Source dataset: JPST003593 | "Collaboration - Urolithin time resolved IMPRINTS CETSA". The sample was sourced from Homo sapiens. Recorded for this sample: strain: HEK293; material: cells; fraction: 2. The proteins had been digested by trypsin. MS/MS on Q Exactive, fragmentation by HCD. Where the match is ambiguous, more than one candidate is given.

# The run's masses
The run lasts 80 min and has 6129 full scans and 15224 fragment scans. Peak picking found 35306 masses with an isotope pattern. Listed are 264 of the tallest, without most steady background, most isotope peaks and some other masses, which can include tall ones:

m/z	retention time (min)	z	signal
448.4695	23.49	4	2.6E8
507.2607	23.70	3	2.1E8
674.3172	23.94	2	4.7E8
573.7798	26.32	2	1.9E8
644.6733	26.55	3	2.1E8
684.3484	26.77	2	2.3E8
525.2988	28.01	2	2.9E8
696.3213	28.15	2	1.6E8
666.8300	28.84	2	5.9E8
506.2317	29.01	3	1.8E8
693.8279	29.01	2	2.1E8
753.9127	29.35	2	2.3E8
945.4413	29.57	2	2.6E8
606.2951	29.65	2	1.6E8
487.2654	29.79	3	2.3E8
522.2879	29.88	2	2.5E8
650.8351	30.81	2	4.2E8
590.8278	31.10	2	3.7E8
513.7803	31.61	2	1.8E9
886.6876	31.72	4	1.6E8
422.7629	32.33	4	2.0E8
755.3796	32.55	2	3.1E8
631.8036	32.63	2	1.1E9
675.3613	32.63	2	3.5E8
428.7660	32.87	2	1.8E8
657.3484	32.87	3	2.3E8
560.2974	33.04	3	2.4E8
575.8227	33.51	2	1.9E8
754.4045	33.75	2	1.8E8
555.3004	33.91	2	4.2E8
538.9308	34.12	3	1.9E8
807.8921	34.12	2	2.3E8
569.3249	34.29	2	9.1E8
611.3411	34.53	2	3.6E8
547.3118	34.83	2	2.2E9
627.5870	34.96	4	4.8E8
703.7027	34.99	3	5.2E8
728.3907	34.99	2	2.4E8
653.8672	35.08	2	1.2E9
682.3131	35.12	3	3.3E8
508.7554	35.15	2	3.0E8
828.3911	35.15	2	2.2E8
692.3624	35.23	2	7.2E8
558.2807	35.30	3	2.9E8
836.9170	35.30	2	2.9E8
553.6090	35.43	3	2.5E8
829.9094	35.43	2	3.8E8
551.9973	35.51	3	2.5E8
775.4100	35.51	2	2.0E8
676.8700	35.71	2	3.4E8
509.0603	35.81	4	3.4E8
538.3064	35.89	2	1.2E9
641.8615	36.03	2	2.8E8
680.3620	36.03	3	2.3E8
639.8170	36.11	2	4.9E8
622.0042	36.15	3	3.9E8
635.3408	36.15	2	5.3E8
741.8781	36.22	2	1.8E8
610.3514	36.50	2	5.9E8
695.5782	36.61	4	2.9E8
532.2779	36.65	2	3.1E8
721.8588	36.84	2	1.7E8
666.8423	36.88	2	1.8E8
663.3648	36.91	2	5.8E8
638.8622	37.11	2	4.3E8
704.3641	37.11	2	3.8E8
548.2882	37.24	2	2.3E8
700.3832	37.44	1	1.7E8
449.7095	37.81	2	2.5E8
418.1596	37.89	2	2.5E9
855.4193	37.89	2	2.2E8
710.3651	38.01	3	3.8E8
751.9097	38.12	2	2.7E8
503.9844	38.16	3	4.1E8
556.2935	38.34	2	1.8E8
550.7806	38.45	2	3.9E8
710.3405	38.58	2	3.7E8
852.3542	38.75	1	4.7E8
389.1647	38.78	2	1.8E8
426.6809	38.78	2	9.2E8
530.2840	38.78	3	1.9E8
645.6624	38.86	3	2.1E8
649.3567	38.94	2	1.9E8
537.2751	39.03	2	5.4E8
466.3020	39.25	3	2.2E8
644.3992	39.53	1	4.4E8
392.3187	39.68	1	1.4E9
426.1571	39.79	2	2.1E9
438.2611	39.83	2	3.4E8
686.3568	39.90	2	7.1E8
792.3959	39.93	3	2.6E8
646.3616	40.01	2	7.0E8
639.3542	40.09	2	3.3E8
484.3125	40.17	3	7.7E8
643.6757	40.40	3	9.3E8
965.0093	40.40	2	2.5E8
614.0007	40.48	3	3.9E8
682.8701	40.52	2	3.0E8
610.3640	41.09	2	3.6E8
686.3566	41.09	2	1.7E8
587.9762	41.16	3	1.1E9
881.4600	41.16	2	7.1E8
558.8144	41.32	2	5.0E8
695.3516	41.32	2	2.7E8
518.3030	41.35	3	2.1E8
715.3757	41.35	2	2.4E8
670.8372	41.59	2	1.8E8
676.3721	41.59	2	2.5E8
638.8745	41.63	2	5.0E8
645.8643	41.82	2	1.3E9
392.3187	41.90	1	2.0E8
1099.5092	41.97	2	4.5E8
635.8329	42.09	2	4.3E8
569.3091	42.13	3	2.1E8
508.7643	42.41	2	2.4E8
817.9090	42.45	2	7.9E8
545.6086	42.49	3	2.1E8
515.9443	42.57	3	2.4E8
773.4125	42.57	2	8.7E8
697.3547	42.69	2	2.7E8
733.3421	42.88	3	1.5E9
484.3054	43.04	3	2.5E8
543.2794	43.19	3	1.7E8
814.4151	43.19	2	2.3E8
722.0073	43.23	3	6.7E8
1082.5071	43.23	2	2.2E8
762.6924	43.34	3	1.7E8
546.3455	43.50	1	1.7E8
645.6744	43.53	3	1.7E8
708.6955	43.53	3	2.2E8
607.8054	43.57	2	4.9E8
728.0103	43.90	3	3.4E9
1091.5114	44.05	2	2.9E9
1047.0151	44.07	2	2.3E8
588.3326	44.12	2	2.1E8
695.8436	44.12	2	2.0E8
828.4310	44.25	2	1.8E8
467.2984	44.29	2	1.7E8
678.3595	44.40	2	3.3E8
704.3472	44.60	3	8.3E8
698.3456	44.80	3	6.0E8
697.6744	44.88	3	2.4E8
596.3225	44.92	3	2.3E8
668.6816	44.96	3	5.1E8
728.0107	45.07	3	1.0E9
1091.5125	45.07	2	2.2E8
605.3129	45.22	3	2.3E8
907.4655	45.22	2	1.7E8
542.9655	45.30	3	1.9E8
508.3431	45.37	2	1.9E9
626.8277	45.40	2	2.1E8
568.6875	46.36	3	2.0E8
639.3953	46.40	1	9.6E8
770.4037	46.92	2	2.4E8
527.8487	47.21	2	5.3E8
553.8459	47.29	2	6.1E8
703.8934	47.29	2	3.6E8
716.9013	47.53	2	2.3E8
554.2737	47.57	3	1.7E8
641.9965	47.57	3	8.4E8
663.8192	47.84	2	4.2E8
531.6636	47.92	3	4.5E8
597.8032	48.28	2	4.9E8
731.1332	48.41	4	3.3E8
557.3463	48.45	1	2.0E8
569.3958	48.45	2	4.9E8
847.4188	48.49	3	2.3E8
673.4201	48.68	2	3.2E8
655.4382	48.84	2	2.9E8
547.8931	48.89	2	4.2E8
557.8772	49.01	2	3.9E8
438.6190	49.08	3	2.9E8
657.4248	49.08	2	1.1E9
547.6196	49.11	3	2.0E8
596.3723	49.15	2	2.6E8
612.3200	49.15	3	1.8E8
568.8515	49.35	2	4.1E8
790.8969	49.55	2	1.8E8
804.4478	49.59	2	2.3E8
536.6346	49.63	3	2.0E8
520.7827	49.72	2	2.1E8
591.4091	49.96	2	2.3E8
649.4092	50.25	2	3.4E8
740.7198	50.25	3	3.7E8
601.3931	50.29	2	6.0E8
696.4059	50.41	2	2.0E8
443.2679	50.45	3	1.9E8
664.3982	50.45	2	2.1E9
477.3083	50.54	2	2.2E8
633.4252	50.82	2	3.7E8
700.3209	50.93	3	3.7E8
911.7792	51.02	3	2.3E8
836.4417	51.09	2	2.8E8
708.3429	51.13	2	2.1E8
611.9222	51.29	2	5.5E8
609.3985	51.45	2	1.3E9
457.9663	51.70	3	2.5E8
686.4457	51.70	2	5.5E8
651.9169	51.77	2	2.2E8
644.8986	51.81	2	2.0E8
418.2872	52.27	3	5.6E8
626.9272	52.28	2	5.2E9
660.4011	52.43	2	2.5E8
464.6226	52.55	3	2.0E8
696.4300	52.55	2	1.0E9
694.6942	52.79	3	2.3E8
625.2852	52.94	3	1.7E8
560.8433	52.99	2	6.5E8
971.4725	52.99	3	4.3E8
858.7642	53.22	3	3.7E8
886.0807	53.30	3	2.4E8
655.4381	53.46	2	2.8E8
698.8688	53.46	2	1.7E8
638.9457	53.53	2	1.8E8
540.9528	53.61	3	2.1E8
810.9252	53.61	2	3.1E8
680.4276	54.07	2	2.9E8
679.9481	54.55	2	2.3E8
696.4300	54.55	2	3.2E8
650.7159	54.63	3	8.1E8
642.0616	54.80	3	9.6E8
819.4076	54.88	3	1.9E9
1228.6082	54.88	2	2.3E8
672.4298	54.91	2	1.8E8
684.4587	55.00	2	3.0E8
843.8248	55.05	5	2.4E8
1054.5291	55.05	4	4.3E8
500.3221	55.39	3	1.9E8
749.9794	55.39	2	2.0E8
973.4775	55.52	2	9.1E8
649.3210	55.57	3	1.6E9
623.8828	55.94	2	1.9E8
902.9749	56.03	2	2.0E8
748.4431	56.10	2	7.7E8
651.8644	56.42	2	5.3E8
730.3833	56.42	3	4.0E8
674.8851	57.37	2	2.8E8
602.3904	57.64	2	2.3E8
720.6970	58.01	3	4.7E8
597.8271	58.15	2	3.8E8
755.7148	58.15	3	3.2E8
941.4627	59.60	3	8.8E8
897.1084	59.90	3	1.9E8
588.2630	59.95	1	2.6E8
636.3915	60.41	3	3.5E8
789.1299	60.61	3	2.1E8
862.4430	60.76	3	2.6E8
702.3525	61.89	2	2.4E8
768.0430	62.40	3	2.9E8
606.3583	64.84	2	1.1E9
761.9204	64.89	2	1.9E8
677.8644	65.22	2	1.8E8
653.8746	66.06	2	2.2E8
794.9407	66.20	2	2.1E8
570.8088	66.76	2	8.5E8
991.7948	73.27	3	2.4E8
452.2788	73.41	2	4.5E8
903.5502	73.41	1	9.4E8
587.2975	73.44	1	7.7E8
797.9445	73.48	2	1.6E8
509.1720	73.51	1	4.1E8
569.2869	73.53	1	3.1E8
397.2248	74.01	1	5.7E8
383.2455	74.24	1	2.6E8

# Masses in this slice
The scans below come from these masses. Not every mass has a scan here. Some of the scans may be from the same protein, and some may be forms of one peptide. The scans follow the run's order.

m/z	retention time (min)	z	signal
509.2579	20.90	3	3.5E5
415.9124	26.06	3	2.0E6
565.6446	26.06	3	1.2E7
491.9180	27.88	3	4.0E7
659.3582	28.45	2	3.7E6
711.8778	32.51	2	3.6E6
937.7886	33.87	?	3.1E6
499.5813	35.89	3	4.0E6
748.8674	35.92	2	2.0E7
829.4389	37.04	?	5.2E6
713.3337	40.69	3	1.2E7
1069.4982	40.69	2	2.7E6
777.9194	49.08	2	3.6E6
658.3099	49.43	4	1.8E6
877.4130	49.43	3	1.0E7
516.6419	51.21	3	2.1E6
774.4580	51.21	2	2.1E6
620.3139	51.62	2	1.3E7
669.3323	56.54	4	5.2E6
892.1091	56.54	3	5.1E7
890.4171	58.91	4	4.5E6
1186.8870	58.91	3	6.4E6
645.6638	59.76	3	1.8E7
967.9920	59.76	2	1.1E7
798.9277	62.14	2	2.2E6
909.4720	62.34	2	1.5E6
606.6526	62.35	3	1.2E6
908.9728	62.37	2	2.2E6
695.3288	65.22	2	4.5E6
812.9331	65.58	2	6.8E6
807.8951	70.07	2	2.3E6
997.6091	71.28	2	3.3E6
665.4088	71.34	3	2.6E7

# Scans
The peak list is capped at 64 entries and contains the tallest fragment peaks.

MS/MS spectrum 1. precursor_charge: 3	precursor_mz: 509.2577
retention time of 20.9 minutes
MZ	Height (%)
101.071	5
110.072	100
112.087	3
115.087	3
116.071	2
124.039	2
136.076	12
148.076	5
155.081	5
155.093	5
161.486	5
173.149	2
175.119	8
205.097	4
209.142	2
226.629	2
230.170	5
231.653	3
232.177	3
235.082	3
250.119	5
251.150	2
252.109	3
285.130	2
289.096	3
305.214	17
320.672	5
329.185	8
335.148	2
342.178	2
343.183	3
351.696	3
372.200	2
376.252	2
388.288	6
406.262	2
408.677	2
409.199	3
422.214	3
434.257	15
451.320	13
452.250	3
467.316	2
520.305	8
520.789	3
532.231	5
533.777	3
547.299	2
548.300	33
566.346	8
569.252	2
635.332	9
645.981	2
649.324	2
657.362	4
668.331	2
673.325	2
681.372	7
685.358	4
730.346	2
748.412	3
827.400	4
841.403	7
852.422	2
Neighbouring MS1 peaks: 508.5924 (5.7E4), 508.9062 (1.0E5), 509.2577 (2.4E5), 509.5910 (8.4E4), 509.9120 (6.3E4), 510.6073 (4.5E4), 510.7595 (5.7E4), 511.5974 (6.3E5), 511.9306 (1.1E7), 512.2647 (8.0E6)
Leading candidate: (+304.21)-ENHC(+57.02)DDK(+304.21) (secure)
Protein: Rab proteins geranylgeranyltransferase component A 1 (CHM, P24386)
Ions assigned: 110.072 is imm H, 252.109 is internal-NH, 305.214 is tag ion, 343.183 is b3++, 406.262 is a1, 434.257 is b1, 451.320 is y1, 520.305 is a2, 548.300 is b2, 566.346 is y2, 657.362 is a3, 668.331 is b3-NH3, 681.372 is y3, 685.358 is b3, 841.403 is y4

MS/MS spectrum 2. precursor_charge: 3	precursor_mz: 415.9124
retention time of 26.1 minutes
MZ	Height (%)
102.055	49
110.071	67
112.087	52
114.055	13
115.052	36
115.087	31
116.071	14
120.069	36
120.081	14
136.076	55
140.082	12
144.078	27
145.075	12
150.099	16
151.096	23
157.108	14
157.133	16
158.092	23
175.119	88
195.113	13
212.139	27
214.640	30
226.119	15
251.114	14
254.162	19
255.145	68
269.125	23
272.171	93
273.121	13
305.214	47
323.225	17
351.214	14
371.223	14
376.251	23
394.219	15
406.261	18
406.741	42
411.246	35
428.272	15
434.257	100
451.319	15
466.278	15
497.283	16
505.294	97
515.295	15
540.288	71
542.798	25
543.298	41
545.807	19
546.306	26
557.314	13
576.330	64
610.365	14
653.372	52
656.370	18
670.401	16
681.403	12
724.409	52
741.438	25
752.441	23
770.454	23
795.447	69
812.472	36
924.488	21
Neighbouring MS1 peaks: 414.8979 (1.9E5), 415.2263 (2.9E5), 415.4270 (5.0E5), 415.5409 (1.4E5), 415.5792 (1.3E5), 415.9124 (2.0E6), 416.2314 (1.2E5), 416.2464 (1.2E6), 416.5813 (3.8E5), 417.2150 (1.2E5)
Leading candidate: (+304.21)-EAALERPR (secure)
Protein: Protein arginine N-methyltransferase 6 (PRMT6, Q96LA8)
Ions assigned: 102.055 is imm E, 112.087 is imm R-NH3, 157.108 is y1-H2O, 158.092 is y1-NH3, 175.119 is y1, 214.640 is y3++, 254.162 is y2-H2O, 255.145 is y2-NH3, 272.171 is y2, 305.214 is tag ion, 371.223 is y6++, 406.261 is a1, 406.741 is y7++, 411.246 is y3-NH3, 428.272 is y3, 434.257 is b1, 505.294 is b2, 540.288 is y4-NH3, 557.314 is y4, 576.330 is b3, 653.372 is y5-NH3, 670.401 is y5, 724.409 is y6-NH3, 741.438 is y6, 795.447 is y7-NH3, 812.472 is y7

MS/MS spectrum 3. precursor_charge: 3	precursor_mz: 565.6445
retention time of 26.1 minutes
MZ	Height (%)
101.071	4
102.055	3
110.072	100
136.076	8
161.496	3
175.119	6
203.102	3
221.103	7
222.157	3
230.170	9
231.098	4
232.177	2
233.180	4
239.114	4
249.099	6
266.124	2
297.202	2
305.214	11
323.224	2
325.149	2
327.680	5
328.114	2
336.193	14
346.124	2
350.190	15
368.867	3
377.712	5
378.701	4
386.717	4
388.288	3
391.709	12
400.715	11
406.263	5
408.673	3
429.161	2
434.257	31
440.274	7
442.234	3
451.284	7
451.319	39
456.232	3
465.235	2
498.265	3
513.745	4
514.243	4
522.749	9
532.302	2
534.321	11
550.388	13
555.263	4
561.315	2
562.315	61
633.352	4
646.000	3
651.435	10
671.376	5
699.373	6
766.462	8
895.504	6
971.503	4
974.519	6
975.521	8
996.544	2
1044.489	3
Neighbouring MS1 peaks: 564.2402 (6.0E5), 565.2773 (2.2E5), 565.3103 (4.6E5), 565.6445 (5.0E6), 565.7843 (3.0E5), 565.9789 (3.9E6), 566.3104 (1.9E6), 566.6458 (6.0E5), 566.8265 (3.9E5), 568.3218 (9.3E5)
Leading candidate: (+304.21)-EQHTEDTVK(+304.21) (secure)
Protein: Leucine-rich repeat flightless-interacting protein 1 (LRRFIP1, Q32MZ4)
Ions assigned: 101.071 is imm Q, 102.055 is imm E, 110.072 is imm H, 203.102 is internal-TE-CO, 221.103 is internal-HT-H2O, 231.098 is internal-TE, 239.114 is internal-HT, 266.124 is internal-QH, 305.214 is tag ion, 328.114 is internal-TED-H2O, 346.124 is internal-TED, 350.190 is b3++, 391.709 is b4-H2O++, 400.715 is b4++, 406.263 is a1, 434.257 is b1, 451.319 is y1, 456.232 is b5-H2O++, 465.235 is b5++, 513.745 is b6-H2O++, 514.243 is b6-H2O++ isotope, 522.749 is b6++, 534.321 is a2, 550.388 is y2, 562.315 is b2, 651.435 is y3, 671.376 is a3, 699.373 is b3, 766.462 is y4, 895.504 is y5, 996.544 is y6, 1044.489 is b6

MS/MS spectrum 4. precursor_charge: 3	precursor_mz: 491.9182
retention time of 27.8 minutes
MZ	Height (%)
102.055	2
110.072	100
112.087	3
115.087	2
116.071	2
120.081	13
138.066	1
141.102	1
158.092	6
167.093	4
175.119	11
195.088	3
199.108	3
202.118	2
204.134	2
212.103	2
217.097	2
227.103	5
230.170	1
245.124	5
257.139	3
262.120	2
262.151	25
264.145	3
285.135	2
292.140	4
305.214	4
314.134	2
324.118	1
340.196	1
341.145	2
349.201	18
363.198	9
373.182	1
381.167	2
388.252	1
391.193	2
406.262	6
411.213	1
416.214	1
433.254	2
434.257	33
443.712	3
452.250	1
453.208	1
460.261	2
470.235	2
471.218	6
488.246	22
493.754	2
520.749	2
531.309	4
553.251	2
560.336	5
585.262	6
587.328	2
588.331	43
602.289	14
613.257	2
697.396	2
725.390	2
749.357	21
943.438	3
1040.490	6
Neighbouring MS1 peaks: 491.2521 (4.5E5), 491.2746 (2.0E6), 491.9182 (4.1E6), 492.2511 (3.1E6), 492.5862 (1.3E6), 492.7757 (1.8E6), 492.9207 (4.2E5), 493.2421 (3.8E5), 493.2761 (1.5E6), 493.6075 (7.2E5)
Leading candidate: (+304.21)-EPGHFNPESR (secure)
Protein: Leucine-rich repeat flightless-interacting protein 1 (LRRFIP1, Q32MZ4)
Ions assigned: 102.055 is imm E, 110.072 is imm H, 112.087 is imm R-NH3, 120.081 is imm F, 158.092 is y1-NH3, 167.093 is internal-GH-CO, 175.119 is y1, 195.088 is internal-GH, 199.108 is internal-PE-CO, 212.103 is internal-NP, 227.103 is internal-PE, 245.124 is y2-NH3, 257.139 is internal-HF-CO, 262.120 is internal-FN, 262.151 is y2, 285.135 is internal-HF, 292.140 is internal-PGH, 305.214 is tag ion, 314.134 is internal-PES, 341.145 is internal-NPE, 363.198 is b4++, 373.182 is y3-H2O, 391.193 is y3, 406.262 is a1, 434.257 is b1, 443.712 is y7++, 470.235 is y4-H2O, 471.218 is y4-NH3, 488.246 is y4, 493.754 is b6++, 520.749 is y9++, 531.309 is b2, 553.251 is internal-PGHFN, 560.336 is a3, 585.262 is y5-NH3, 588.331 is b3, 602.289 is y5, 697.396 is a4, 725.390 is b4, 749.357 is y6, 943.438 is y8, 1040.490 is y9

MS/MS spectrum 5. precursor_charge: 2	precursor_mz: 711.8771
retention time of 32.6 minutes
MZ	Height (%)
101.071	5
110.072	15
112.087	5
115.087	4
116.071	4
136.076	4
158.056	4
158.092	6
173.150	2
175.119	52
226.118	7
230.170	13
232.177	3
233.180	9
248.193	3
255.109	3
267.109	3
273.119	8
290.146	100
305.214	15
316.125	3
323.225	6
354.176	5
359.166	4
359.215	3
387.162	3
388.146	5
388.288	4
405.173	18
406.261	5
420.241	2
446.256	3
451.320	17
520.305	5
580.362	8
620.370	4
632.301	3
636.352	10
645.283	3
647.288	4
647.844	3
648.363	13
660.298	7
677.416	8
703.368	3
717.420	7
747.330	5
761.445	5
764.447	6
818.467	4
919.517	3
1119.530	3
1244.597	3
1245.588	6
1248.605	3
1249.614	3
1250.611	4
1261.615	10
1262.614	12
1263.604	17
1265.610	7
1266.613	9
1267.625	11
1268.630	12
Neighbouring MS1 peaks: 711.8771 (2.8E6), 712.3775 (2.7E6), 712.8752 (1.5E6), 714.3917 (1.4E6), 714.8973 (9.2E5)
Leading candidate: (+304.21)-TNQIGTVN(+0.98)DR (secure)
Protein: IST1 homolog (IST1, P53990)
Ions assigned: 101.071 is imm Q, 112.087 is imm R-NH3, 158.092 is y1-NH3, 175.119 is y1, 273.119 is y2-NH3, 290.146 is y2, 305.214 is tag ion, 387.162 is y3-H2O, 388.146 is y3-NH3, 405.173 is y3, 406.261 is b1, 520.305 is b2, 620.370 is a3, 645.283 is y6-NH3, 648.363 is b3, 703.368 is prec-NH3++, 761.445 is b4, 818.467 is b5, 919.517 is b6

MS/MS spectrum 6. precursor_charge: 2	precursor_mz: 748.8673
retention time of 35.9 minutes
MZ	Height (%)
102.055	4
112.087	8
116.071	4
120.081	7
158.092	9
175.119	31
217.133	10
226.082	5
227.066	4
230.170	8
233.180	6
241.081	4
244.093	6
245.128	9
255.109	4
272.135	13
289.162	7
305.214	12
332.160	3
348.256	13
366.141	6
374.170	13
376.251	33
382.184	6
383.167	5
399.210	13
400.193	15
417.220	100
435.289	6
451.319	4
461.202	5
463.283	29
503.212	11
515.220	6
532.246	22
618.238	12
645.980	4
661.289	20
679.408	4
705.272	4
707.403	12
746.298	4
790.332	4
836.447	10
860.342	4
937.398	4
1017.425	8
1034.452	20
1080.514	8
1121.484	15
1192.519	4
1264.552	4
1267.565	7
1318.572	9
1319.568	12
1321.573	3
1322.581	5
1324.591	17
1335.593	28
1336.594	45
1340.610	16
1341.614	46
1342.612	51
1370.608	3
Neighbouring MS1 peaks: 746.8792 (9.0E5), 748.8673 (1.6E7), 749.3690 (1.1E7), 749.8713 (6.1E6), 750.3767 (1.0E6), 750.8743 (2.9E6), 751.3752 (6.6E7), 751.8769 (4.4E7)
Leading candidate: (+304.21)-ASPFEEDQNR (secure)
Protein: Pumilio homolog 2 (PUM2, Q8TB72)
Ions assigned: 102.055 is imm E, 112.087 is imm R-NH3, 120.081 is imm F, 158.092 is y1-NH3, 175.119 is y1, 217.133 is internal-PF-CO, 244.093 is internal-DQ, 245.128 is internal-PF, 272.135 is y2-NH3, 289.162 is y2, 305.214 is tag ion, 332.160 is internal-SPF, 348.256 is a1, 374.170 is internal-PFE, 376.251 is b1, 399.210 is y3-H2O, 400.193 is y3-NH3, 417.220 is y3, 435.289 is a2, 461.202 is internal-SPFE, 463.283 is b2, 503.212 is internal-PFEE, 515.220 is y4-NH3, 532.246 is y4, 618.238 is internal-PFEED, 661.289 is y5, 679.408 is a4, 707.403 is b4, 746.298 is internal-PFEEDQ, 790.332 is y6, 836.447 is b5, 937.398 is y7, 1017.425 is y8-NH3, 1034.452 is y8, 1080.514 is b7, 1121.484 is y9

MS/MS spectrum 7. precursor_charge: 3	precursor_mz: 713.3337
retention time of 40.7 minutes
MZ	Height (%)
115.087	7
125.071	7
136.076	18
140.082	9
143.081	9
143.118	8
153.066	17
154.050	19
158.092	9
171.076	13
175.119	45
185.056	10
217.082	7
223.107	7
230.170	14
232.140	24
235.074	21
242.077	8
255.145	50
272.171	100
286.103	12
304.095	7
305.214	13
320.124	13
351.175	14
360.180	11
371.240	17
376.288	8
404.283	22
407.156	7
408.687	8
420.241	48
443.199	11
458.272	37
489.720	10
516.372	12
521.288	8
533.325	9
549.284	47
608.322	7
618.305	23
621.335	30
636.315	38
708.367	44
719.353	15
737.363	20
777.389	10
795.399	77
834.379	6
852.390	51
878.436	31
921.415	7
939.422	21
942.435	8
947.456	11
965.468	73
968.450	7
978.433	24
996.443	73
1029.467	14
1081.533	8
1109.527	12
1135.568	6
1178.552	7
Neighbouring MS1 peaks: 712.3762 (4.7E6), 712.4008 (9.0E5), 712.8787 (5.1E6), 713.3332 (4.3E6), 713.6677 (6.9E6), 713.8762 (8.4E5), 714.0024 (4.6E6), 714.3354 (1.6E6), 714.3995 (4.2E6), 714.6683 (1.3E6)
Leading candidate: (+304.21)-DESTDSGLSM(+15.99)SSYSVPR (secure)
Protein: Transcriptional coactivator YAP1 (YAP1, P46937)
Ions assigned: 136.076 is imm Y, 158.092 is y1-NH3, 175.119 is y1, 217.082 is internal-ES, 235.074 is internal-SM(+15.99), 255.145 is y2-NH3, 272.171 is y2, 305.214 is tag ion, 371.240 is y3, 420.241 is b1, 458.272 is y4, 521.288 is a2, 549.284 is b2, 608.322 is a3, 618.305 is b3-H2O, 621.335 is y5, 636.315 is b3, 708.367 is y6, 719.353 is b4-H2O, 737.363 is b4, 777.389 is y7-H2O, 795.399 is y7, 834.379 is b5-H2O, 852.390 is b5, 878.436 is y8-CH4SO, 921.415 is b6-H2O, 939.422 is b6, 942.435 is y8, 965.468 is y9-CH4SO, 968.450 is a7, 978.433 is b7-H2O, 996.443 is b7, 1029.467 is y9, 1081.533 is a8, 1109.527 is b8, 1135.568 is y11-CH4SO, 1178.552 is b9-H2O

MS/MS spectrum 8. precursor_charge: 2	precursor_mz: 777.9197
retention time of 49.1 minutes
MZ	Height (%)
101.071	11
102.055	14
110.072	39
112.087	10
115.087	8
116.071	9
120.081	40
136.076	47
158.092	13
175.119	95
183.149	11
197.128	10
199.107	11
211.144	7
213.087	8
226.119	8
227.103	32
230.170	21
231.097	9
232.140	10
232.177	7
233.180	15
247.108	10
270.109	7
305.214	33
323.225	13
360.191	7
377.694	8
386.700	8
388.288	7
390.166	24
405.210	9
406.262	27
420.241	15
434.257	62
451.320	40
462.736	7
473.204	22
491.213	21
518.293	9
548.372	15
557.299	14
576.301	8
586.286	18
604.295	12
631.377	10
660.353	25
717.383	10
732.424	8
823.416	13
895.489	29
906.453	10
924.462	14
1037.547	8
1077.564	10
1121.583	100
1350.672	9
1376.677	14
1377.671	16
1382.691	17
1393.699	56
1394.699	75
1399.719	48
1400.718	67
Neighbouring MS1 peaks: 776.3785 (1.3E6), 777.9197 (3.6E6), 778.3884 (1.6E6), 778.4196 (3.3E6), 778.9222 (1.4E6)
Leading candidate: (+304.21)-EPEYTLLTER (secure)
Protein: Double-stranded RNA-binding protein Staufen homolog 1 (STAU1, O95793)
Ions assigned: 102.055 is imm E, 112.087 is imm R-NH3, 136.076 is imm Y, 158.092 is y1-NH3, 175.119 is y1, 305.214 is tag ion, 390.166 is internal-PEY, 405.210 is y3, 406.262 is a1, 434.257 is b1, 491.213 is internal-PEYT, 518.293 is y4, 604.295 is internal-PEYTL, 631.377 is y5, 660.353 is b3, 717.383 is internal-PEYTLL, 732.424 is y6, 823.416 is b4, 895.489 is y7, 906.453 is b5-H2O, 924.462 is b5, 1037.547 is b6, 1121.583 is y9

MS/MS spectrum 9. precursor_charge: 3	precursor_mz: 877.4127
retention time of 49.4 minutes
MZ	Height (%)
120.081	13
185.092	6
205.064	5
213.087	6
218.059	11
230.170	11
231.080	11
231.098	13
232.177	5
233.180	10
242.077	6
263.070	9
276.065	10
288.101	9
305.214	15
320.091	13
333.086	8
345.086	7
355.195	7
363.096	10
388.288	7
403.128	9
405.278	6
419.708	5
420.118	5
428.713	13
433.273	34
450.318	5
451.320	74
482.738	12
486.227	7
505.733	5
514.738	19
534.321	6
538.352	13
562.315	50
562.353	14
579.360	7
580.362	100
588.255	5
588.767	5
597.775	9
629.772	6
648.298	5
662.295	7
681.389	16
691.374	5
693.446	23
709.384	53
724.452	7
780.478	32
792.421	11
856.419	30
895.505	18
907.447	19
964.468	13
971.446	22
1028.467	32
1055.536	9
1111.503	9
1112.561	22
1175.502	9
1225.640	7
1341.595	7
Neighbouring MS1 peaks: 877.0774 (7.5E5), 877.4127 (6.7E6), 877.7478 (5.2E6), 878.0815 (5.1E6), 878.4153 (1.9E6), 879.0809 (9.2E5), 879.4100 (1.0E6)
Leading candidate: (+304.21)-QEFM(+15.99)DGM(+15.99)TELGC(+57.02)DSIEK(+304.21) (secure)
Protein: DCN1-like protein 1 (DCUN1D1, Q96GG9)
Ions assigned: 120.081 is imm F, 205.064 is internal-GM(+15.99), 213.087 is internal-TE-H2O, 218.059 is internal-GC(+57.02), 231.098 is internal-TE, 263.070 is internal-M(+15.99)D, 276.065 is internal-C(+57.02)D, 305.214 is tag ion, 320.091 is internal-M(+15.99)DG, 333.086 is internal-GC(+57.02)D, 345.086 is internal-C(+57.02)DS-H2O, 363.096 is internal-C(+57.02)DS, 405.278 is a1, 420.118 is internal-GC(+57.02)DS, 433.273 is b1, 451.320 is y1, 534.321 is a2, 562.315 is b2, 562.353 is y2-H2O, 580.362 is y2, 681.389 is a3, 691.374 is b3-H2O, 693.446 is y3, 709.384 is b3, 780.478 is y4, 792.421 is b4-CH4SO, 856.419 is b4, 895.505 is y5, 907.447 is b5-CH4SO, 964.468 is b6-CH4SO, 971.446 is b5, 1028.467 is b6, 1055.536 is y6, 1111.503 is b7-CH4SO, 1112.561 is y7, 1175.502 is b7, 1225.640 is y8, 1341.595 is b9-CH4SO

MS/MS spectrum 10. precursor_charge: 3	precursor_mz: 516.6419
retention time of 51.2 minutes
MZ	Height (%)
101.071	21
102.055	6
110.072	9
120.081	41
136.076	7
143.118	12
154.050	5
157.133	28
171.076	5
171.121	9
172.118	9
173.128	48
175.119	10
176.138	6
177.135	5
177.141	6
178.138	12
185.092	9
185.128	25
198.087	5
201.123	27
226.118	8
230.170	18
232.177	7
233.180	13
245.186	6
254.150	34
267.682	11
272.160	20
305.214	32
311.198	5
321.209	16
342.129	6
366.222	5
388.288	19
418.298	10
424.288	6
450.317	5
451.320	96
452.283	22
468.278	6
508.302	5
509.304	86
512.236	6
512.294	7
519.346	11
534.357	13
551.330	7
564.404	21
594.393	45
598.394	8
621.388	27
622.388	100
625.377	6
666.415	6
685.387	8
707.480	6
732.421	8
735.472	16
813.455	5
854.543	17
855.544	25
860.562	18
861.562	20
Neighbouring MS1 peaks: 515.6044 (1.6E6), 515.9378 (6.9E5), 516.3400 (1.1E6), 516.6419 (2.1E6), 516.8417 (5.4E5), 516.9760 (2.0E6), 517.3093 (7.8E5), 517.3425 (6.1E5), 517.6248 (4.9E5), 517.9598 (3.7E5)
Leading candidate: (+304.21)-FGLIQSM(+15.99)K(+304.21) (secure)
Protein: IST1 homolog (IST1, P53990)
Ions assigned: 101.071 is imm Q, 120.081 is imm F, 305.214 is tag ion, 424.288 is a1, 451.320 is y1, 452.283 is b1, 509.304 is b2, 534.357 is y2-CH4SO, 594.393 is a3, 621.388 is y3-CH4SO, 622.388 is b3, 685.387 is y3, 707.480 is a4, 735.472 is b4

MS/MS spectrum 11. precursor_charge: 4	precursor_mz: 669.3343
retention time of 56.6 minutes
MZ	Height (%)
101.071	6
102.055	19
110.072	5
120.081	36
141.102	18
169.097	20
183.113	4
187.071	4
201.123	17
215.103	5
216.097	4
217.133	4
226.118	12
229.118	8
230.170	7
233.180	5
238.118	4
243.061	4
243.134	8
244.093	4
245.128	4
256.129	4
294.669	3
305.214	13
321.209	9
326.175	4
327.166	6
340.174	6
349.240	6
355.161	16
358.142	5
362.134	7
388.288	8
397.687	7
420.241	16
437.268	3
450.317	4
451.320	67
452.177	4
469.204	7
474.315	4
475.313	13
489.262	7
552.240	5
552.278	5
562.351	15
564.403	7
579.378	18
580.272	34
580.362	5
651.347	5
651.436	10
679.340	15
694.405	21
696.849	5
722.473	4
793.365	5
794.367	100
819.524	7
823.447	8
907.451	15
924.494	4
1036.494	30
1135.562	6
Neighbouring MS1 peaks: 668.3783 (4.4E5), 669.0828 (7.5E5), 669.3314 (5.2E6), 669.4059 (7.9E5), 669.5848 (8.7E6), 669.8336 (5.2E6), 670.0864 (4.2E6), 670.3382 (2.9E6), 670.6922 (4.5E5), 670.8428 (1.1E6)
Leading candidate: (+304.21)-DC(+57.02)VDIEVFPAGENTEDQK(+304.21) (secure)
Protein: Leucine-rich repeat flightless-interacting protein 1 (LRRFIP1, Q32MZ4)
Ions assigned: 101.071 is imm Q, 102.055 is imm E, 120.081 is imm F, 141.102 is internal-PA-CO, 169.097 is internal-PA, 187.071 is internal-GE, 201.123 is internal-DI-CO, 215.103 is internal-VD, 216.097 is internal-NT, 217.133 is internal-FP-CO, 226.118 is internal-PAG, 229.118 is internal-DI, 243.134 is internal-IE, 244.093 is internal-EN, 245.128 is internal-FP, 305.214 is tag ion, 355.161 is internal-PAGE, 420.241 is b1, 451.320 is y1, 469.204 is internal-PAGEN, 552.278 is a2, 562.351 is y2-NH3, 579.378 is y2, 580.272 is b2, 651.347 is a3, 679.340 is b3, 694.405 is y3, 696.849 is y10++, 794.367 is b4, 823.447 is y4, 907.451 is b5, 924.494 is y5, 1036.494 is b6, 1135.562 is b7

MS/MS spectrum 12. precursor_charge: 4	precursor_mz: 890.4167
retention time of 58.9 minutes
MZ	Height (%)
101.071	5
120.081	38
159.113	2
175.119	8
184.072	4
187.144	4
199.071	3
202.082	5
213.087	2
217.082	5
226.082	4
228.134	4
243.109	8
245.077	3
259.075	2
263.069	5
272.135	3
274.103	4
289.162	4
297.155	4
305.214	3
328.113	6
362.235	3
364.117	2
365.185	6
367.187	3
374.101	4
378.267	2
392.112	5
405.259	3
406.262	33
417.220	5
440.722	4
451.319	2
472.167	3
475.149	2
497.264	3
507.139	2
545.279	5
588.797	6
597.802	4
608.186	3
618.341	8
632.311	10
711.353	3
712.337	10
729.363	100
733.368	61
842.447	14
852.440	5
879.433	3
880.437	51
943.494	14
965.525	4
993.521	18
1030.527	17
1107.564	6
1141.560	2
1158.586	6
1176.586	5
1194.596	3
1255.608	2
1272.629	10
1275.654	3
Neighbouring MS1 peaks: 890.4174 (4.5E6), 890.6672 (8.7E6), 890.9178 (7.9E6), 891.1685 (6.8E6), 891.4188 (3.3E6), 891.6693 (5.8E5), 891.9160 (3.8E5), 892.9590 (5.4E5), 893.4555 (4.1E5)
Leading candidate: (+304.21)-TPDDFLNSVDEM(+15.99)DTGDTINQSTLPSQQNR (secure)
Protein: Transcriptional coactivator YAP1 (YAP1, P46937)
Ions assigned: 101.071 is imm Q, 120.081 is imm F, 175.119 is y1, 184.072 is internal-NS-H2O, 199.071 is internal-DT-H2O, 202.082 is internal-NS, 213.087 is internal-PD, 217.082 is internal-DT, 228.134 is internal-LN, 243.109 is internal-NQ, 245.077 is internal-DE, 263.069 is internal-M(+15.99)D, 272.135 is y2-NH3, 274.103 is internal-DTG, 289.162 is y2, 305.214 is tag ion, 328.113 is internal-PDD, 364.117 is internal-M(+15.99)DT, 365.185 is y6++, 374.101 is internal-DEM(+15.99)-H2O, 378.267 is a1, 392.112 is internal-DEM(+15.99), 406.262 is b1, 417.220 is y3, 507.139 is internal-DEM(+15.99)D, 545.279 is y4, 618.341 is b3, 632.311 is y5, 711.353 is y6-H2O, 712.337 is y6-NH3, 729.363 is y6, 733.368 is b4, 842.447 is y7, 852.440 is a5, 880.437 is b5, 943.494 is y8, 965.525 is a6, 993.521 is b6, 1030.527 is y9, 1107.564 is b7, 1141.560 is y10-NH3, 1158.586 is y10, 1176.586 is b8-H2O, 1194.596 is b8, 1255.608 is y11-NH3, 1272.629 is y11, 1275.654 is b9-H2O

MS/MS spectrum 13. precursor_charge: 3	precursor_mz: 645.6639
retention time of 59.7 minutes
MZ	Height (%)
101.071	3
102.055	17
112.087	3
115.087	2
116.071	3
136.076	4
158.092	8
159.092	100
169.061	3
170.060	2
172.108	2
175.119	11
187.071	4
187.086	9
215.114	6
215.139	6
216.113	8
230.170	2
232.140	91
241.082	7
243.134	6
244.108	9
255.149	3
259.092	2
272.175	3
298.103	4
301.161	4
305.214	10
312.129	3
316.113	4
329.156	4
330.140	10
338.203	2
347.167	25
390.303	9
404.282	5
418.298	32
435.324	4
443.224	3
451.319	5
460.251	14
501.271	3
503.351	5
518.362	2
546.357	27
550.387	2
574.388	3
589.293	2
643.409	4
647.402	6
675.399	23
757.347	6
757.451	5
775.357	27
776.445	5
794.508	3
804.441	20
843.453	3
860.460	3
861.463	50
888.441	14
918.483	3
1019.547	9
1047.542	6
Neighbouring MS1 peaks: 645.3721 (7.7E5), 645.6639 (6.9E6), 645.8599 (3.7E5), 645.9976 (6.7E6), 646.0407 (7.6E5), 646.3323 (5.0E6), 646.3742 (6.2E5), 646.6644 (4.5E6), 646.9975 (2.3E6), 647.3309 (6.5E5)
Leading candidate: (+304.21)-LQEEGWLEGELN(+0.98)GR (secure)
Protein: CD2-associated protein (CD2AP, Q9Y5K6)
Ions assigned: 101.071 is imm Q, 102.055 is imm E, 112.087 is imm R-NH3, 158.092 is y1-NH3, 159.092 is imm W, 169.061 is internal-EG-H2O, 175.119 is y1, 187.071 is internal-EG, 215.114 is y2-NH3, 215.139 is internal-LE-CO, 216.113 is internal-GW-CO, 232.140 is y2, 241.082 is internal-EE-H2O, 243.134 is internal-LE, 244.108 is internal-GW, 259.092 is internal-EE, 298.103 is internal-EEG-H2O, 305.214 is tag ion, 316.113 is internal-EEG, 329.156 is y3-H2O, 330.140 is y3-NH3, 347.167 is y3, 390.303 is a1, 418.298 is b1, 443.224 is y4-NH3, 460.251 is y4, 518.362 is a2, 546.357 is b2, 589.293 is y5, 647.402 is a3, 675.399 is b3, 757.347 is y7-H2O, 775.357 is y7, 776.445 is a4, 804.441 is b4, 843.453 is b5-H2O, 861.463 is b5, 888.441 is y8, 1019.547 is a6, 1047.542 is b6

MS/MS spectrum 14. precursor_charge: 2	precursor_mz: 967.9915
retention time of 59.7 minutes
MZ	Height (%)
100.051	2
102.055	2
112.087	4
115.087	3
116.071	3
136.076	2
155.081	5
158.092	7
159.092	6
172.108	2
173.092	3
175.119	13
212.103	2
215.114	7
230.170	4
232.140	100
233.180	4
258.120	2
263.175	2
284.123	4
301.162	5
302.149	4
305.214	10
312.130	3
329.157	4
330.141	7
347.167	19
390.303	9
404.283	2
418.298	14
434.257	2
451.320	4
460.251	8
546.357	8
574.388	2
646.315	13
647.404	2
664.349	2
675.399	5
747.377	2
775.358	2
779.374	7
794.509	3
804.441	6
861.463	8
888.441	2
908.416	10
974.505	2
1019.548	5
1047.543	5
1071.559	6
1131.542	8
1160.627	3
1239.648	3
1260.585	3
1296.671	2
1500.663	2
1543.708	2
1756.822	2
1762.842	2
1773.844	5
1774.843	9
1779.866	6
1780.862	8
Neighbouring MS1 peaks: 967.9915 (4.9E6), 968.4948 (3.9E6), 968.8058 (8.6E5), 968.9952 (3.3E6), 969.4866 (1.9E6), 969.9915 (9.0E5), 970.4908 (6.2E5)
The same neutral mass as scan 13, in a different charge state and at about the same time. Recurring here: that scan's b5, b6, y1, y2, y3, y4, y7 and y8.
Leading candidate: (+304.21)-LQEEGWLEGELN(+0.98)GR (secure)
Protein: CD2-associated protein (CD2AP, Q9Y5K6)
Ions assigned: 102.055 is imm E, 112.087 is imm R-NH3, 158.092 is y1-NH3, 159.092 is imm W, 175.119 is y1, 215.114 is y2-NH3, 232.140 is y2, 305.214 is tag ion, 329.157 is y3-H2O, 330.141 is y3-NH3, 347.167 is y3, 390.303 is a1, 418.298 is b1, 460.251 is y4, 546.357 is b2, 646.315 is y6, 647.404 is a3, 675.399 is b3, 775.358 is y7, 804.441 is b4, 861.463 is b5, 888.441 is y8, 1019.548 is a6, 1047.543 is b6, 1131.542 is y10, 1160.627 is b7, 1260.585 is y11, 1500.663 is y13-NH3

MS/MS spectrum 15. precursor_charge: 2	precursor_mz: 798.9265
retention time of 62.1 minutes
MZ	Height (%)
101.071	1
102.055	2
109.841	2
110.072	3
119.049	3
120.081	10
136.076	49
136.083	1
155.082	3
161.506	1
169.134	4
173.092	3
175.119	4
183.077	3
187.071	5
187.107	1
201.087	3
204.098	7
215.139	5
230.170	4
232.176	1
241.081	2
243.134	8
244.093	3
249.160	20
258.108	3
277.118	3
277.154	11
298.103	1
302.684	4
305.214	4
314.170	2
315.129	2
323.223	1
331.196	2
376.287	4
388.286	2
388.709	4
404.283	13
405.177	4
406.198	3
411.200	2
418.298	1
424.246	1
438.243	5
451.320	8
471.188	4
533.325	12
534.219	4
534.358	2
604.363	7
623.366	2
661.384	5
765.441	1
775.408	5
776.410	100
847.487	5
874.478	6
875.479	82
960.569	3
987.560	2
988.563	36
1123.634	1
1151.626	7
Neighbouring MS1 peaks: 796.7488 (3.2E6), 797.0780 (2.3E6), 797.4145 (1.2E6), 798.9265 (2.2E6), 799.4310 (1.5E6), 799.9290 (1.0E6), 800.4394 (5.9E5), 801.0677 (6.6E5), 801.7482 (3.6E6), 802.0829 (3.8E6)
Leading candidate: (+304.21)-VEAGDVIYIEAN (secure)
Protein: RuvB-like 1 (RUVBL1, Q9Y265)
Ions assigned: 102.055 is imm E, 136.076 is imm Y, 173.092 is internal-EA-CO, 183.077 is internal-EA-H2O, 187.071 is y2-NH3, 201.087 is internal-EA, 204.098 is y2, 215.139 is internal-IE-CO, 243.134 is internal-IE, 244.093 is internal-AGD, 249.160 is internal-IY-CO, 258.108 is internal-EAG, 277.154 is internal-IY, 305.214 is tag ion, 314.170 is internal-IEA, 315.129 is y3-H2O, 376.287 is a1, 404.283 is b1, 406.198 is internal-YIE, 533.325 is b2, 604.363 is b3, 661.384 is b4, 776.410 is b5, 847.487 is a6, 875.479 is b6, 960.569 is a7, 988.563 is b7, 1123.634 is a8, 1151.626 is b8

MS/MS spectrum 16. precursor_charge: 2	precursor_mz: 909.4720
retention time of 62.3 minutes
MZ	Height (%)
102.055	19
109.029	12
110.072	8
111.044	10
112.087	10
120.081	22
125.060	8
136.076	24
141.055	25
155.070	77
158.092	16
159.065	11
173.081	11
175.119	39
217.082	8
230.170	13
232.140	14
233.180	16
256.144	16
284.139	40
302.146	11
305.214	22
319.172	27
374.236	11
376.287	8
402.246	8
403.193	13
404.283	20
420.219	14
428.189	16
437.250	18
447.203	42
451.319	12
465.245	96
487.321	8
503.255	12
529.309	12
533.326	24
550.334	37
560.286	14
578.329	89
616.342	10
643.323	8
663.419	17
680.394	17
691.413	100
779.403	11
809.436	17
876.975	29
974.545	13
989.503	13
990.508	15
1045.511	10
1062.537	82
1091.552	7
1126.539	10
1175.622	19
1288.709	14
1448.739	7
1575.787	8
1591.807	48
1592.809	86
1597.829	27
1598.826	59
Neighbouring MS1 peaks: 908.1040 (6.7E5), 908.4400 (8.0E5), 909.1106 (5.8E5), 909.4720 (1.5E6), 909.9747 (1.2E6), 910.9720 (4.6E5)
Leading candidate: (+304.21)-C(+57.02)IIPWYIM(+15.99)TSGR picked at isotope +1 (secure)
Protein: UDP-N-acetylhexosamine pyrophosphorylase (UAP1, Q16222)
Ions assigned: 112.087 is imm R-NH3, 136.076 is imm Y, 158.092 is y1-NH3, 175.119 is y1, 232.140 is y2, 302.146 is y3-NH3, 305.214 is tag ion, 319.172 is y3, 403.193 is y4-NH3, 420.219 is y4, 437.250 is a1, 447.203 is internal-PWY, 465.245 is b1, 503.255 is y5-CH4SO, 550.334 is a2, 560.286 is internal-IPWY, 578.329 is b2, 616.342 is y6-CH4SO, 663.419 is a3, 691.413 is b3, 779.403 is y7-CH4SO, 876.975 is prec-CH4SO++, 974.545 is b5, 1062.537 is y9-CH4SO, 1126.539 is y9, 1175.622 is y10-CH4SO, 1288.709 is y11-CH4SO

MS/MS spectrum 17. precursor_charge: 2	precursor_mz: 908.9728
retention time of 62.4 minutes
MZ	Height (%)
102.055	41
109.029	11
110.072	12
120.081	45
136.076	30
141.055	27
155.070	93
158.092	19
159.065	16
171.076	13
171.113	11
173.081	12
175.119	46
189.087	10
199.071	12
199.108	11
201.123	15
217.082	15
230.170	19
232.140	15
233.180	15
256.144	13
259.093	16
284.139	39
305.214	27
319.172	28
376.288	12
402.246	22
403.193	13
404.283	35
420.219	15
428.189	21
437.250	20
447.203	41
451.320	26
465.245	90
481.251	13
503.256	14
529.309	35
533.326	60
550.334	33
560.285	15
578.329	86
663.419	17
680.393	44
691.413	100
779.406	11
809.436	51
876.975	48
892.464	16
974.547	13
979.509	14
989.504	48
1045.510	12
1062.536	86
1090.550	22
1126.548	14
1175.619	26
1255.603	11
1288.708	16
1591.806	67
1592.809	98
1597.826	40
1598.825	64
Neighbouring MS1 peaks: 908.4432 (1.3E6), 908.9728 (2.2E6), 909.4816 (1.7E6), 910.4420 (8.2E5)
Leading candidate: (+304.21)-C(+57.02)IIPWYIM(+15.99)TSGR (secure)
Protein: UDP-N-acetylhexosamine pyrophosphorylase (UAP1, Q16222)
Ions assigned: 136.076 is imm Y, 158.092 is y1-NH3, 175.119 is y1, 232.140 is y2, 305.214 is tag ion, 319.172 is y3, 403.193 is y4-NH3, 420.219 is y4, 437.250 is a1, 447.203 is internal-PWY, 465.245 is b1, 503.256 is y5-CH4SO, 550.334 is a2, 560.285 is internal-IPWY, 578.329 is b2, 663.419 is a3, 691.413 is b3, 779.406 is y7-CH4SO, 876.975 is prec-CH4SO++, 974.547 is b5, 1062.536 is y9-CH4SO, 1175.619 is y10-CH4SO, 1288.708 is y11-CH4SO

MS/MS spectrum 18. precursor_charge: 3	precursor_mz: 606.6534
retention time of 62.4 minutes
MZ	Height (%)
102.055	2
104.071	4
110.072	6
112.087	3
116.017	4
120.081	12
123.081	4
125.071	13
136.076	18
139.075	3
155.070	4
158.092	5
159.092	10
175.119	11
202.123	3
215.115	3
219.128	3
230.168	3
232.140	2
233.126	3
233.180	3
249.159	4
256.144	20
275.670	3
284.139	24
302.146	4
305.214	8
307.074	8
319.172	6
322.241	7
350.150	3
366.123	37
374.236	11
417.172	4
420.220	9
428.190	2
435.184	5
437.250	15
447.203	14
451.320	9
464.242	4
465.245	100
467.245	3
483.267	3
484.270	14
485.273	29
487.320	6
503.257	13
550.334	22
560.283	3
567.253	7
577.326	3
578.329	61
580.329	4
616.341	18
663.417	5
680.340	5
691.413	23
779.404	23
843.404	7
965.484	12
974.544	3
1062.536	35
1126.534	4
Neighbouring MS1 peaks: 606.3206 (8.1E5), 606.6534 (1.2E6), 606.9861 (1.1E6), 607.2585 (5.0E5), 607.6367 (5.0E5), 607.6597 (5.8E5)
Leading candidate: (+304.21)-C(+57.02)IIPWYIM(+15.99)TSGR picked at isotope +1 (secure)
Protein: UDP-N-acetylhexosamine pyrophosphorylase (UAP1, Q16222)
Ions assigned: 112.087 is imm R-NH3, 136.076 is imm Y, 158.092 is y1-NH3, 159.092 is imm W, 175.119 is y1, 215.115 is y2-NH3, 232.140 is y2, 256.144 is internal-PW-CO, 284.139 is internal-PW, 302.146 is y3-NH3, 305.214 is tag ion, 319.172 is y3, 350.150 is internal-WY, 420.220 is y4, 437.250 is a1, 447.203 is internal-PWY, 465.245 is b1, 503.257 is y5-CH4SO, 550.334 is a2, 560.283 is internal-IPWY, 567.253 is y5, 578.329 is b2, 616.341 is y6-CH4SO, 663.417 is a3, 680.340 is y6, 691.413 is b3, 779.404 is y7-CH4SO, 843.404 is y7, 965.484 is y8-CH4SO, 974.544 is b5, 1062.536 is y9-CH4SO, 1126.534 is y9

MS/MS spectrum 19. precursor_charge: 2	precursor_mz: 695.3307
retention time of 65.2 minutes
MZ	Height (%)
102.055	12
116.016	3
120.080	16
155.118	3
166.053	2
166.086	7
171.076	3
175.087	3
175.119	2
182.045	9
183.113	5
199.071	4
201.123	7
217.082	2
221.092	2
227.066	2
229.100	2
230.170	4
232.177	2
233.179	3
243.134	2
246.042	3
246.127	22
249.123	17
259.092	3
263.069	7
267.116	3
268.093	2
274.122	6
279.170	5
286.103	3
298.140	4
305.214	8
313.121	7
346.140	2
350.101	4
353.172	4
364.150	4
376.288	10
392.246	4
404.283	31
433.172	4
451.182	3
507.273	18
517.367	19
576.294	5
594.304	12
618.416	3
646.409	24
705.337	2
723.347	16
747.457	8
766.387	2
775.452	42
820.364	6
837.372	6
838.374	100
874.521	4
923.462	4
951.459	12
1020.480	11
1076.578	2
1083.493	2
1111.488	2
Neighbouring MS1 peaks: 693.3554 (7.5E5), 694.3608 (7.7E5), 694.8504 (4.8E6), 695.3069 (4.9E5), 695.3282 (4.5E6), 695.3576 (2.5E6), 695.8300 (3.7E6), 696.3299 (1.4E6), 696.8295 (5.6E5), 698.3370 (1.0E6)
Leading candidate: (+304.21)-SDSEDIC(+57.02)LF (secure)
Protein: Ribosomal L1 domain-containing protein 1 (RSL1D1, O76021)
Ions assigned: 102.055 is imm E, 120.080 is imm F, 166.086 is y1, 279.170 is y2, 305.214 is tag ion, 392.246 is b1, 507.273 is b2, 576.294 is b3-H2O, 594.304 is b3, 705.337 is b4-H2O, 723.347 is b4, 820.364 is b5-H2O, 838.374 is b5, 923.462 is a6, 951.459 is b6, 1083.493 is a7, 1111.488 is b7

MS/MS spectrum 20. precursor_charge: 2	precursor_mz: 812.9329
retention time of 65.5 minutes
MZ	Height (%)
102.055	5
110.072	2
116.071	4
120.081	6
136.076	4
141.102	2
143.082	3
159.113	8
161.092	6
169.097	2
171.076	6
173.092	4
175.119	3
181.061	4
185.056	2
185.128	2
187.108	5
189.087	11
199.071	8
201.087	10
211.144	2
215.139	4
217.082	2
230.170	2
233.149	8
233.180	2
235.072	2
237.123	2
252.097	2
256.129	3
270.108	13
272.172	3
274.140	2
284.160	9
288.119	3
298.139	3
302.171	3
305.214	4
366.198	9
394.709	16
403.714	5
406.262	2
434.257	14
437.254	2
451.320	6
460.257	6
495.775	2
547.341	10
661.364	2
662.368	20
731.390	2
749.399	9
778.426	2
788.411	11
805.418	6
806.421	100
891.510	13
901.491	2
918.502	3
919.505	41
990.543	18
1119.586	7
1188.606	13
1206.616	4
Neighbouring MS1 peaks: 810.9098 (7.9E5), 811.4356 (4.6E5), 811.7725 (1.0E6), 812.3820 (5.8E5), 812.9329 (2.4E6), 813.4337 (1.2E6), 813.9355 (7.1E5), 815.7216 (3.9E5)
Leading candidate: (+304.21)-ELDSGLAESVSTL (secure)
Protein: IST1 homolog (IST1, P53990)
Ions assigned: 102.055 is imm E, 159.113 is internal-SV-CO, 161.092 is internal-ST-CO, 169.097 is internal-SV-H2O, 171.076 is internal-ST-H2O, 173.092 is internal-AE-CO, 185.128 is internal-LA, 187.108 is internal-SV, 189.087 is internal-ST, 199.071 is internal-ES-H2O, 201.087 is internal-AE, 215.139 is y2-H2O, 217.082 is internal-ES, 233.149 is y2, 256.129 is internal-SVS-H2O, 270.108 is internal-AES-H2O, 274.140 is internal-SVS, 288.119 is internal-AES, 302.171 is y3-H2O, 305.214 is tag ion, 406.262 is a1, 434.257 is b1, 547.341 is b2, 662.368 is b3, 731.390 is b4-H2O, 749.399 is b4, 778.426 is a5, 788.411 is b5-H2O, 806.421 is b5, 891.510 is a6, 901.491 is b6-H2O, 919.505 is b6, 990.543 is b7, 1119.586 is b8, 1188.606 is b9-H2O, 1206.616 is b9

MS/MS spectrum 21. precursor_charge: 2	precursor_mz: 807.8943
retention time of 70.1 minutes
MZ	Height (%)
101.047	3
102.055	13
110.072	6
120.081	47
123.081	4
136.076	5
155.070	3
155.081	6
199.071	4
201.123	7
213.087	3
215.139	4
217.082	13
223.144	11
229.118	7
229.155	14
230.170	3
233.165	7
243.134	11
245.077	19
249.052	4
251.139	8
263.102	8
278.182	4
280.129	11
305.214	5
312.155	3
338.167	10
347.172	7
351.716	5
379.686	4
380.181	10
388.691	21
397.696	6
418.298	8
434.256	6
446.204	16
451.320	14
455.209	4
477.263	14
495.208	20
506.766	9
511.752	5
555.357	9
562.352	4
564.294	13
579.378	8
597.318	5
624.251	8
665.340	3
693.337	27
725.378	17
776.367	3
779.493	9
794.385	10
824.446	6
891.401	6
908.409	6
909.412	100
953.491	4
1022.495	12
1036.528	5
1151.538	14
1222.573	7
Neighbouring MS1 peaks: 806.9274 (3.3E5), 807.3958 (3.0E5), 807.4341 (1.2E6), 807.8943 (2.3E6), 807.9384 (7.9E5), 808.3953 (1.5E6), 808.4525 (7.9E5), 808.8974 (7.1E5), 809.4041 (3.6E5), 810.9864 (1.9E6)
Leading candidate: (+304.21)-GDSETDLEALFN (secure)
Protein: Transcriptional coactivator YAP1 (YAP1, P46937)
Ions assigned: 102.055 is imm E, 120.081 is imm F, 199.071 is internal-SE-H2O, 201.123 is internal-DL-CO, 215.139 is internal-LE-CO, 217.082 is internal-SE, 229.118 is internal-DL, 243.134 is internal-LE, 263.102 is y2-NH3, 280.129 is y2, 305.214 is tag ion, 477.263 is b2, 564.294 is b3, 665.340 is a4, 693.337 is b4, 776.367 is b5-H2O, 794.385 is b5, 891.401 is b6-H2O, 909.412 is b6, 1022.495 is b7, 1151.538 is b8, 1222.573 is b9

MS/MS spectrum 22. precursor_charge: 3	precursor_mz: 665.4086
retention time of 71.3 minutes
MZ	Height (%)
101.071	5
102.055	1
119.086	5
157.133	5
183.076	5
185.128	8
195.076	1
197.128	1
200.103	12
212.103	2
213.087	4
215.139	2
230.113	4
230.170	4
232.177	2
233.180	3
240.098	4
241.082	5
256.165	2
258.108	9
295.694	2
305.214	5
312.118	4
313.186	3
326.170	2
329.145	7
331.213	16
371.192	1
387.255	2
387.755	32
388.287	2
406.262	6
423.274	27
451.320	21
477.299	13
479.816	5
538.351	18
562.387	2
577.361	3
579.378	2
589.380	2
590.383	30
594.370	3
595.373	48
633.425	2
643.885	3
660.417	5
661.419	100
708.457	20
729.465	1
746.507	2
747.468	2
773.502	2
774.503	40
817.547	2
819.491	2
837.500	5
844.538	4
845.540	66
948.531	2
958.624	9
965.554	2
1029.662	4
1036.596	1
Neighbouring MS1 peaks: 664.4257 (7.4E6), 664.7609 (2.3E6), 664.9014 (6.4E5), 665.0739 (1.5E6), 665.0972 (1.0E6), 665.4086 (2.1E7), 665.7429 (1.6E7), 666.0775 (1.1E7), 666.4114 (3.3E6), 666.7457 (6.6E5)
Leading candidate: (+304.21)-TALALAIAQELGSK(+304.21) (secure)
Protein: RuvB-like 1 (RUVBL1, Q9Y265)
Ions assigned: 101.071 is imm Q, 102.055 is imm E, 157.133 is internal-AL-CO, 185.128 is internal-AL, 200.103 is internal-AQ, 230.113 is internal-QE-CO, 240.098 is internal-QE-H2O, 256.165 is internal-ALA, 258.108 is internal-QE, 305.214 is tag ion, 313.186 is internal-IAQ, 329.145 is internal-AQE, 371.192 is internal-QEL, 406.262 is b1, 451.320 is y1, 477.299 is b2, 538.351 is y2, 562.387 is a3, 577.361 is y3-H2O, 590.383 is b3, 595.373 is y3, 633.425 is a4, 661.419 is b4, 708.457 is y4, 746.507 is a5, 774.503 is b5, 817.547 is a6, 819.491 is y5-H2O, 837.500 is y5, 845.540 is b6, 948.531 is y6-NH3, 958.624 is b7, 965.554 is y6, 1029.662 is b8, 1036.596 is y7

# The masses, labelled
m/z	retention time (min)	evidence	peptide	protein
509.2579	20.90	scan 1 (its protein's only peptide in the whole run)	(+304.21)-ENHC(+57.02)DDK(+304.21)	CHM (rests on one peptide)
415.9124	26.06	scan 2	(+304.21)-EAALERPR	PRMT6
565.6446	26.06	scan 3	(+304.21)-EQHTEDTVK(+304.21)	LRRFIP1
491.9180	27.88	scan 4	(+304.21)-EPGHFNPESR	LRRFIP1
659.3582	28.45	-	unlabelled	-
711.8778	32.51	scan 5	(+304.21)-TNQIGTVN(+0.98)DR	IST1
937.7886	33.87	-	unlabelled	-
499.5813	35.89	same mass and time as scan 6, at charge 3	(+304.21)-ASPFEEDQNR	PUM2
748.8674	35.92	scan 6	(+304.21)-ASPFEEDQNR	PUM2
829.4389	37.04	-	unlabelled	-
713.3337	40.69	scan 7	(+304.21)-DESTDSGLSM(+15.99)SSYSVPR	YAP1
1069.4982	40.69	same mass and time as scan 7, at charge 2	(+304.21)-DESTDSGLSM(+15.99)SSYSVPR	YAP1
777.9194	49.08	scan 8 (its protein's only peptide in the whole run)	(+304.21)-EPEYTLLTER	STAU1 (rests on one peptide)
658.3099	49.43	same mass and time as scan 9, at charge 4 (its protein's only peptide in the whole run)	(+304.21)-QEFM(+15.99)DGM(+15.99)TELGC(+57.02)DSIEK(+304.21)	DCUN1D1 (rests on one peptide)
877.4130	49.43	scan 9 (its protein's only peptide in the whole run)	(+304.21)-QEFM(+15.99)DGM(+15.99)TELGC(+57.02)DSIEK(+304.21)	DCUN1D1 (rests on one peptide)
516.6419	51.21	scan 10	(+304.21)-FGLIQSM(+15.99)K(+304.21)	IST1
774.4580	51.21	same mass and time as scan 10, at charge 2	(+304.21)-FGLIQSM(+15.99)K(+304.21)	IST1
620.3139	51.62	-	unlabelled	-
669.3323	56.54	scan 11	(+304.21)-DC(+57.02)VDIEVFPAGENTEDQK(+304.21)	LRRFIP1
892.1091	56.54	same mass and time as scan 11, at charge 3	(+304.21)-DC(+57.02)VDIEVFPAGENTEDQK(+304.21)	LRRFIP1
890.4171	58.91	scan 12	(+304.21)-TPDDFLNSVDEM(+15.99)DTGDTINQSTLPSQQNR	YAP1
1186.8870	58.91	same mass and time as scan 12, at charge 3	(+304.21)-TPDDFLNSVDEM(+15.99)DTGDTINQSTLPSQQNR	YAP1
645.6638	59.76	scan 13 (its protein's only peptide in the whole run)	(+304.21)-LQEEGWLEGELN(+0.98)GR	CD2AP (rests on one peptide)
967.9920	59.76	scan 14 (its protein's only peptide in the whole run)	(+304.21)-LQEEGWLEGELN(+0.98)GR	CD2AP (rests on one peptide)
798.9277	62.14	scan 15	(+304.21)-VEAGDVIYIEAN	RUVBL1
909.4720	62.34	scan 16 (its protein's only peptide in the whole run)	(+304.21)-C(+57.02)IIPWYIM(+15.99)TSGR picked at isotope +1	UAP1 (rests on one peptide)
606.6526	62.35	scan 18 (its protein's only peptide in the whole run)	(+304.21)-C(+57.02)IIPWYIM(+15.99)TSGR picked at isotope +1	UAP1 (rests on one peptide)
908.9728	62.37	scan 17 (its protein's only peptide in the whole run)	(+304.21)-C(+57.02)IIPWYIM(+15.99)TSGR	UAP1 (rests on one peptide)
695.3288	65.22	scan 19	(+304.21)-SDSEDIC(+57.02)LF	RSL1D1
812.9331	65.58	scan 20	(+304.21)-ELDSGLAESVSTL	IST1
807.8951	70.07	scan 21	(+304.21)-GDSETDLEALFN	YAP1
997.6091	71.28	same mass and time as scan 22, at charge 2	(+304.21)-TALALAIAQELGSK(+304.21)	RUVBL1
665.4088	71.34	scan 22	(+304.21)-TALALAIAQELGSK(+304.21)	RUVBL1

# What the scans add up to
- Scans 3, 4 and 11: 3 peptides of Leucine-rich repeat flightless-interacting protein 1 (LRRFIP1, Q32MZ4). These scans cover residues 324-350 and 780-789 of its 808 residues.
- Scans 5, 10 and 20: 3 peptides of IST1 homolog (IST1, P53990). These scans cover residues 83-103 and 138-147 of its 364 residues.
- Scans 7, 12 and 21: 3 peptides of Transcriptional coactivator YAP1 (YAP1, P46937). These scans cover residues 59-70 and 395-440 of its 504 residues.
- Scans 15 and 22: 2 peptides of RuvB-like 1 (RUVBL1, Q9Y265). These scans cover residues 77-90 and 185-196 of its 456 residues.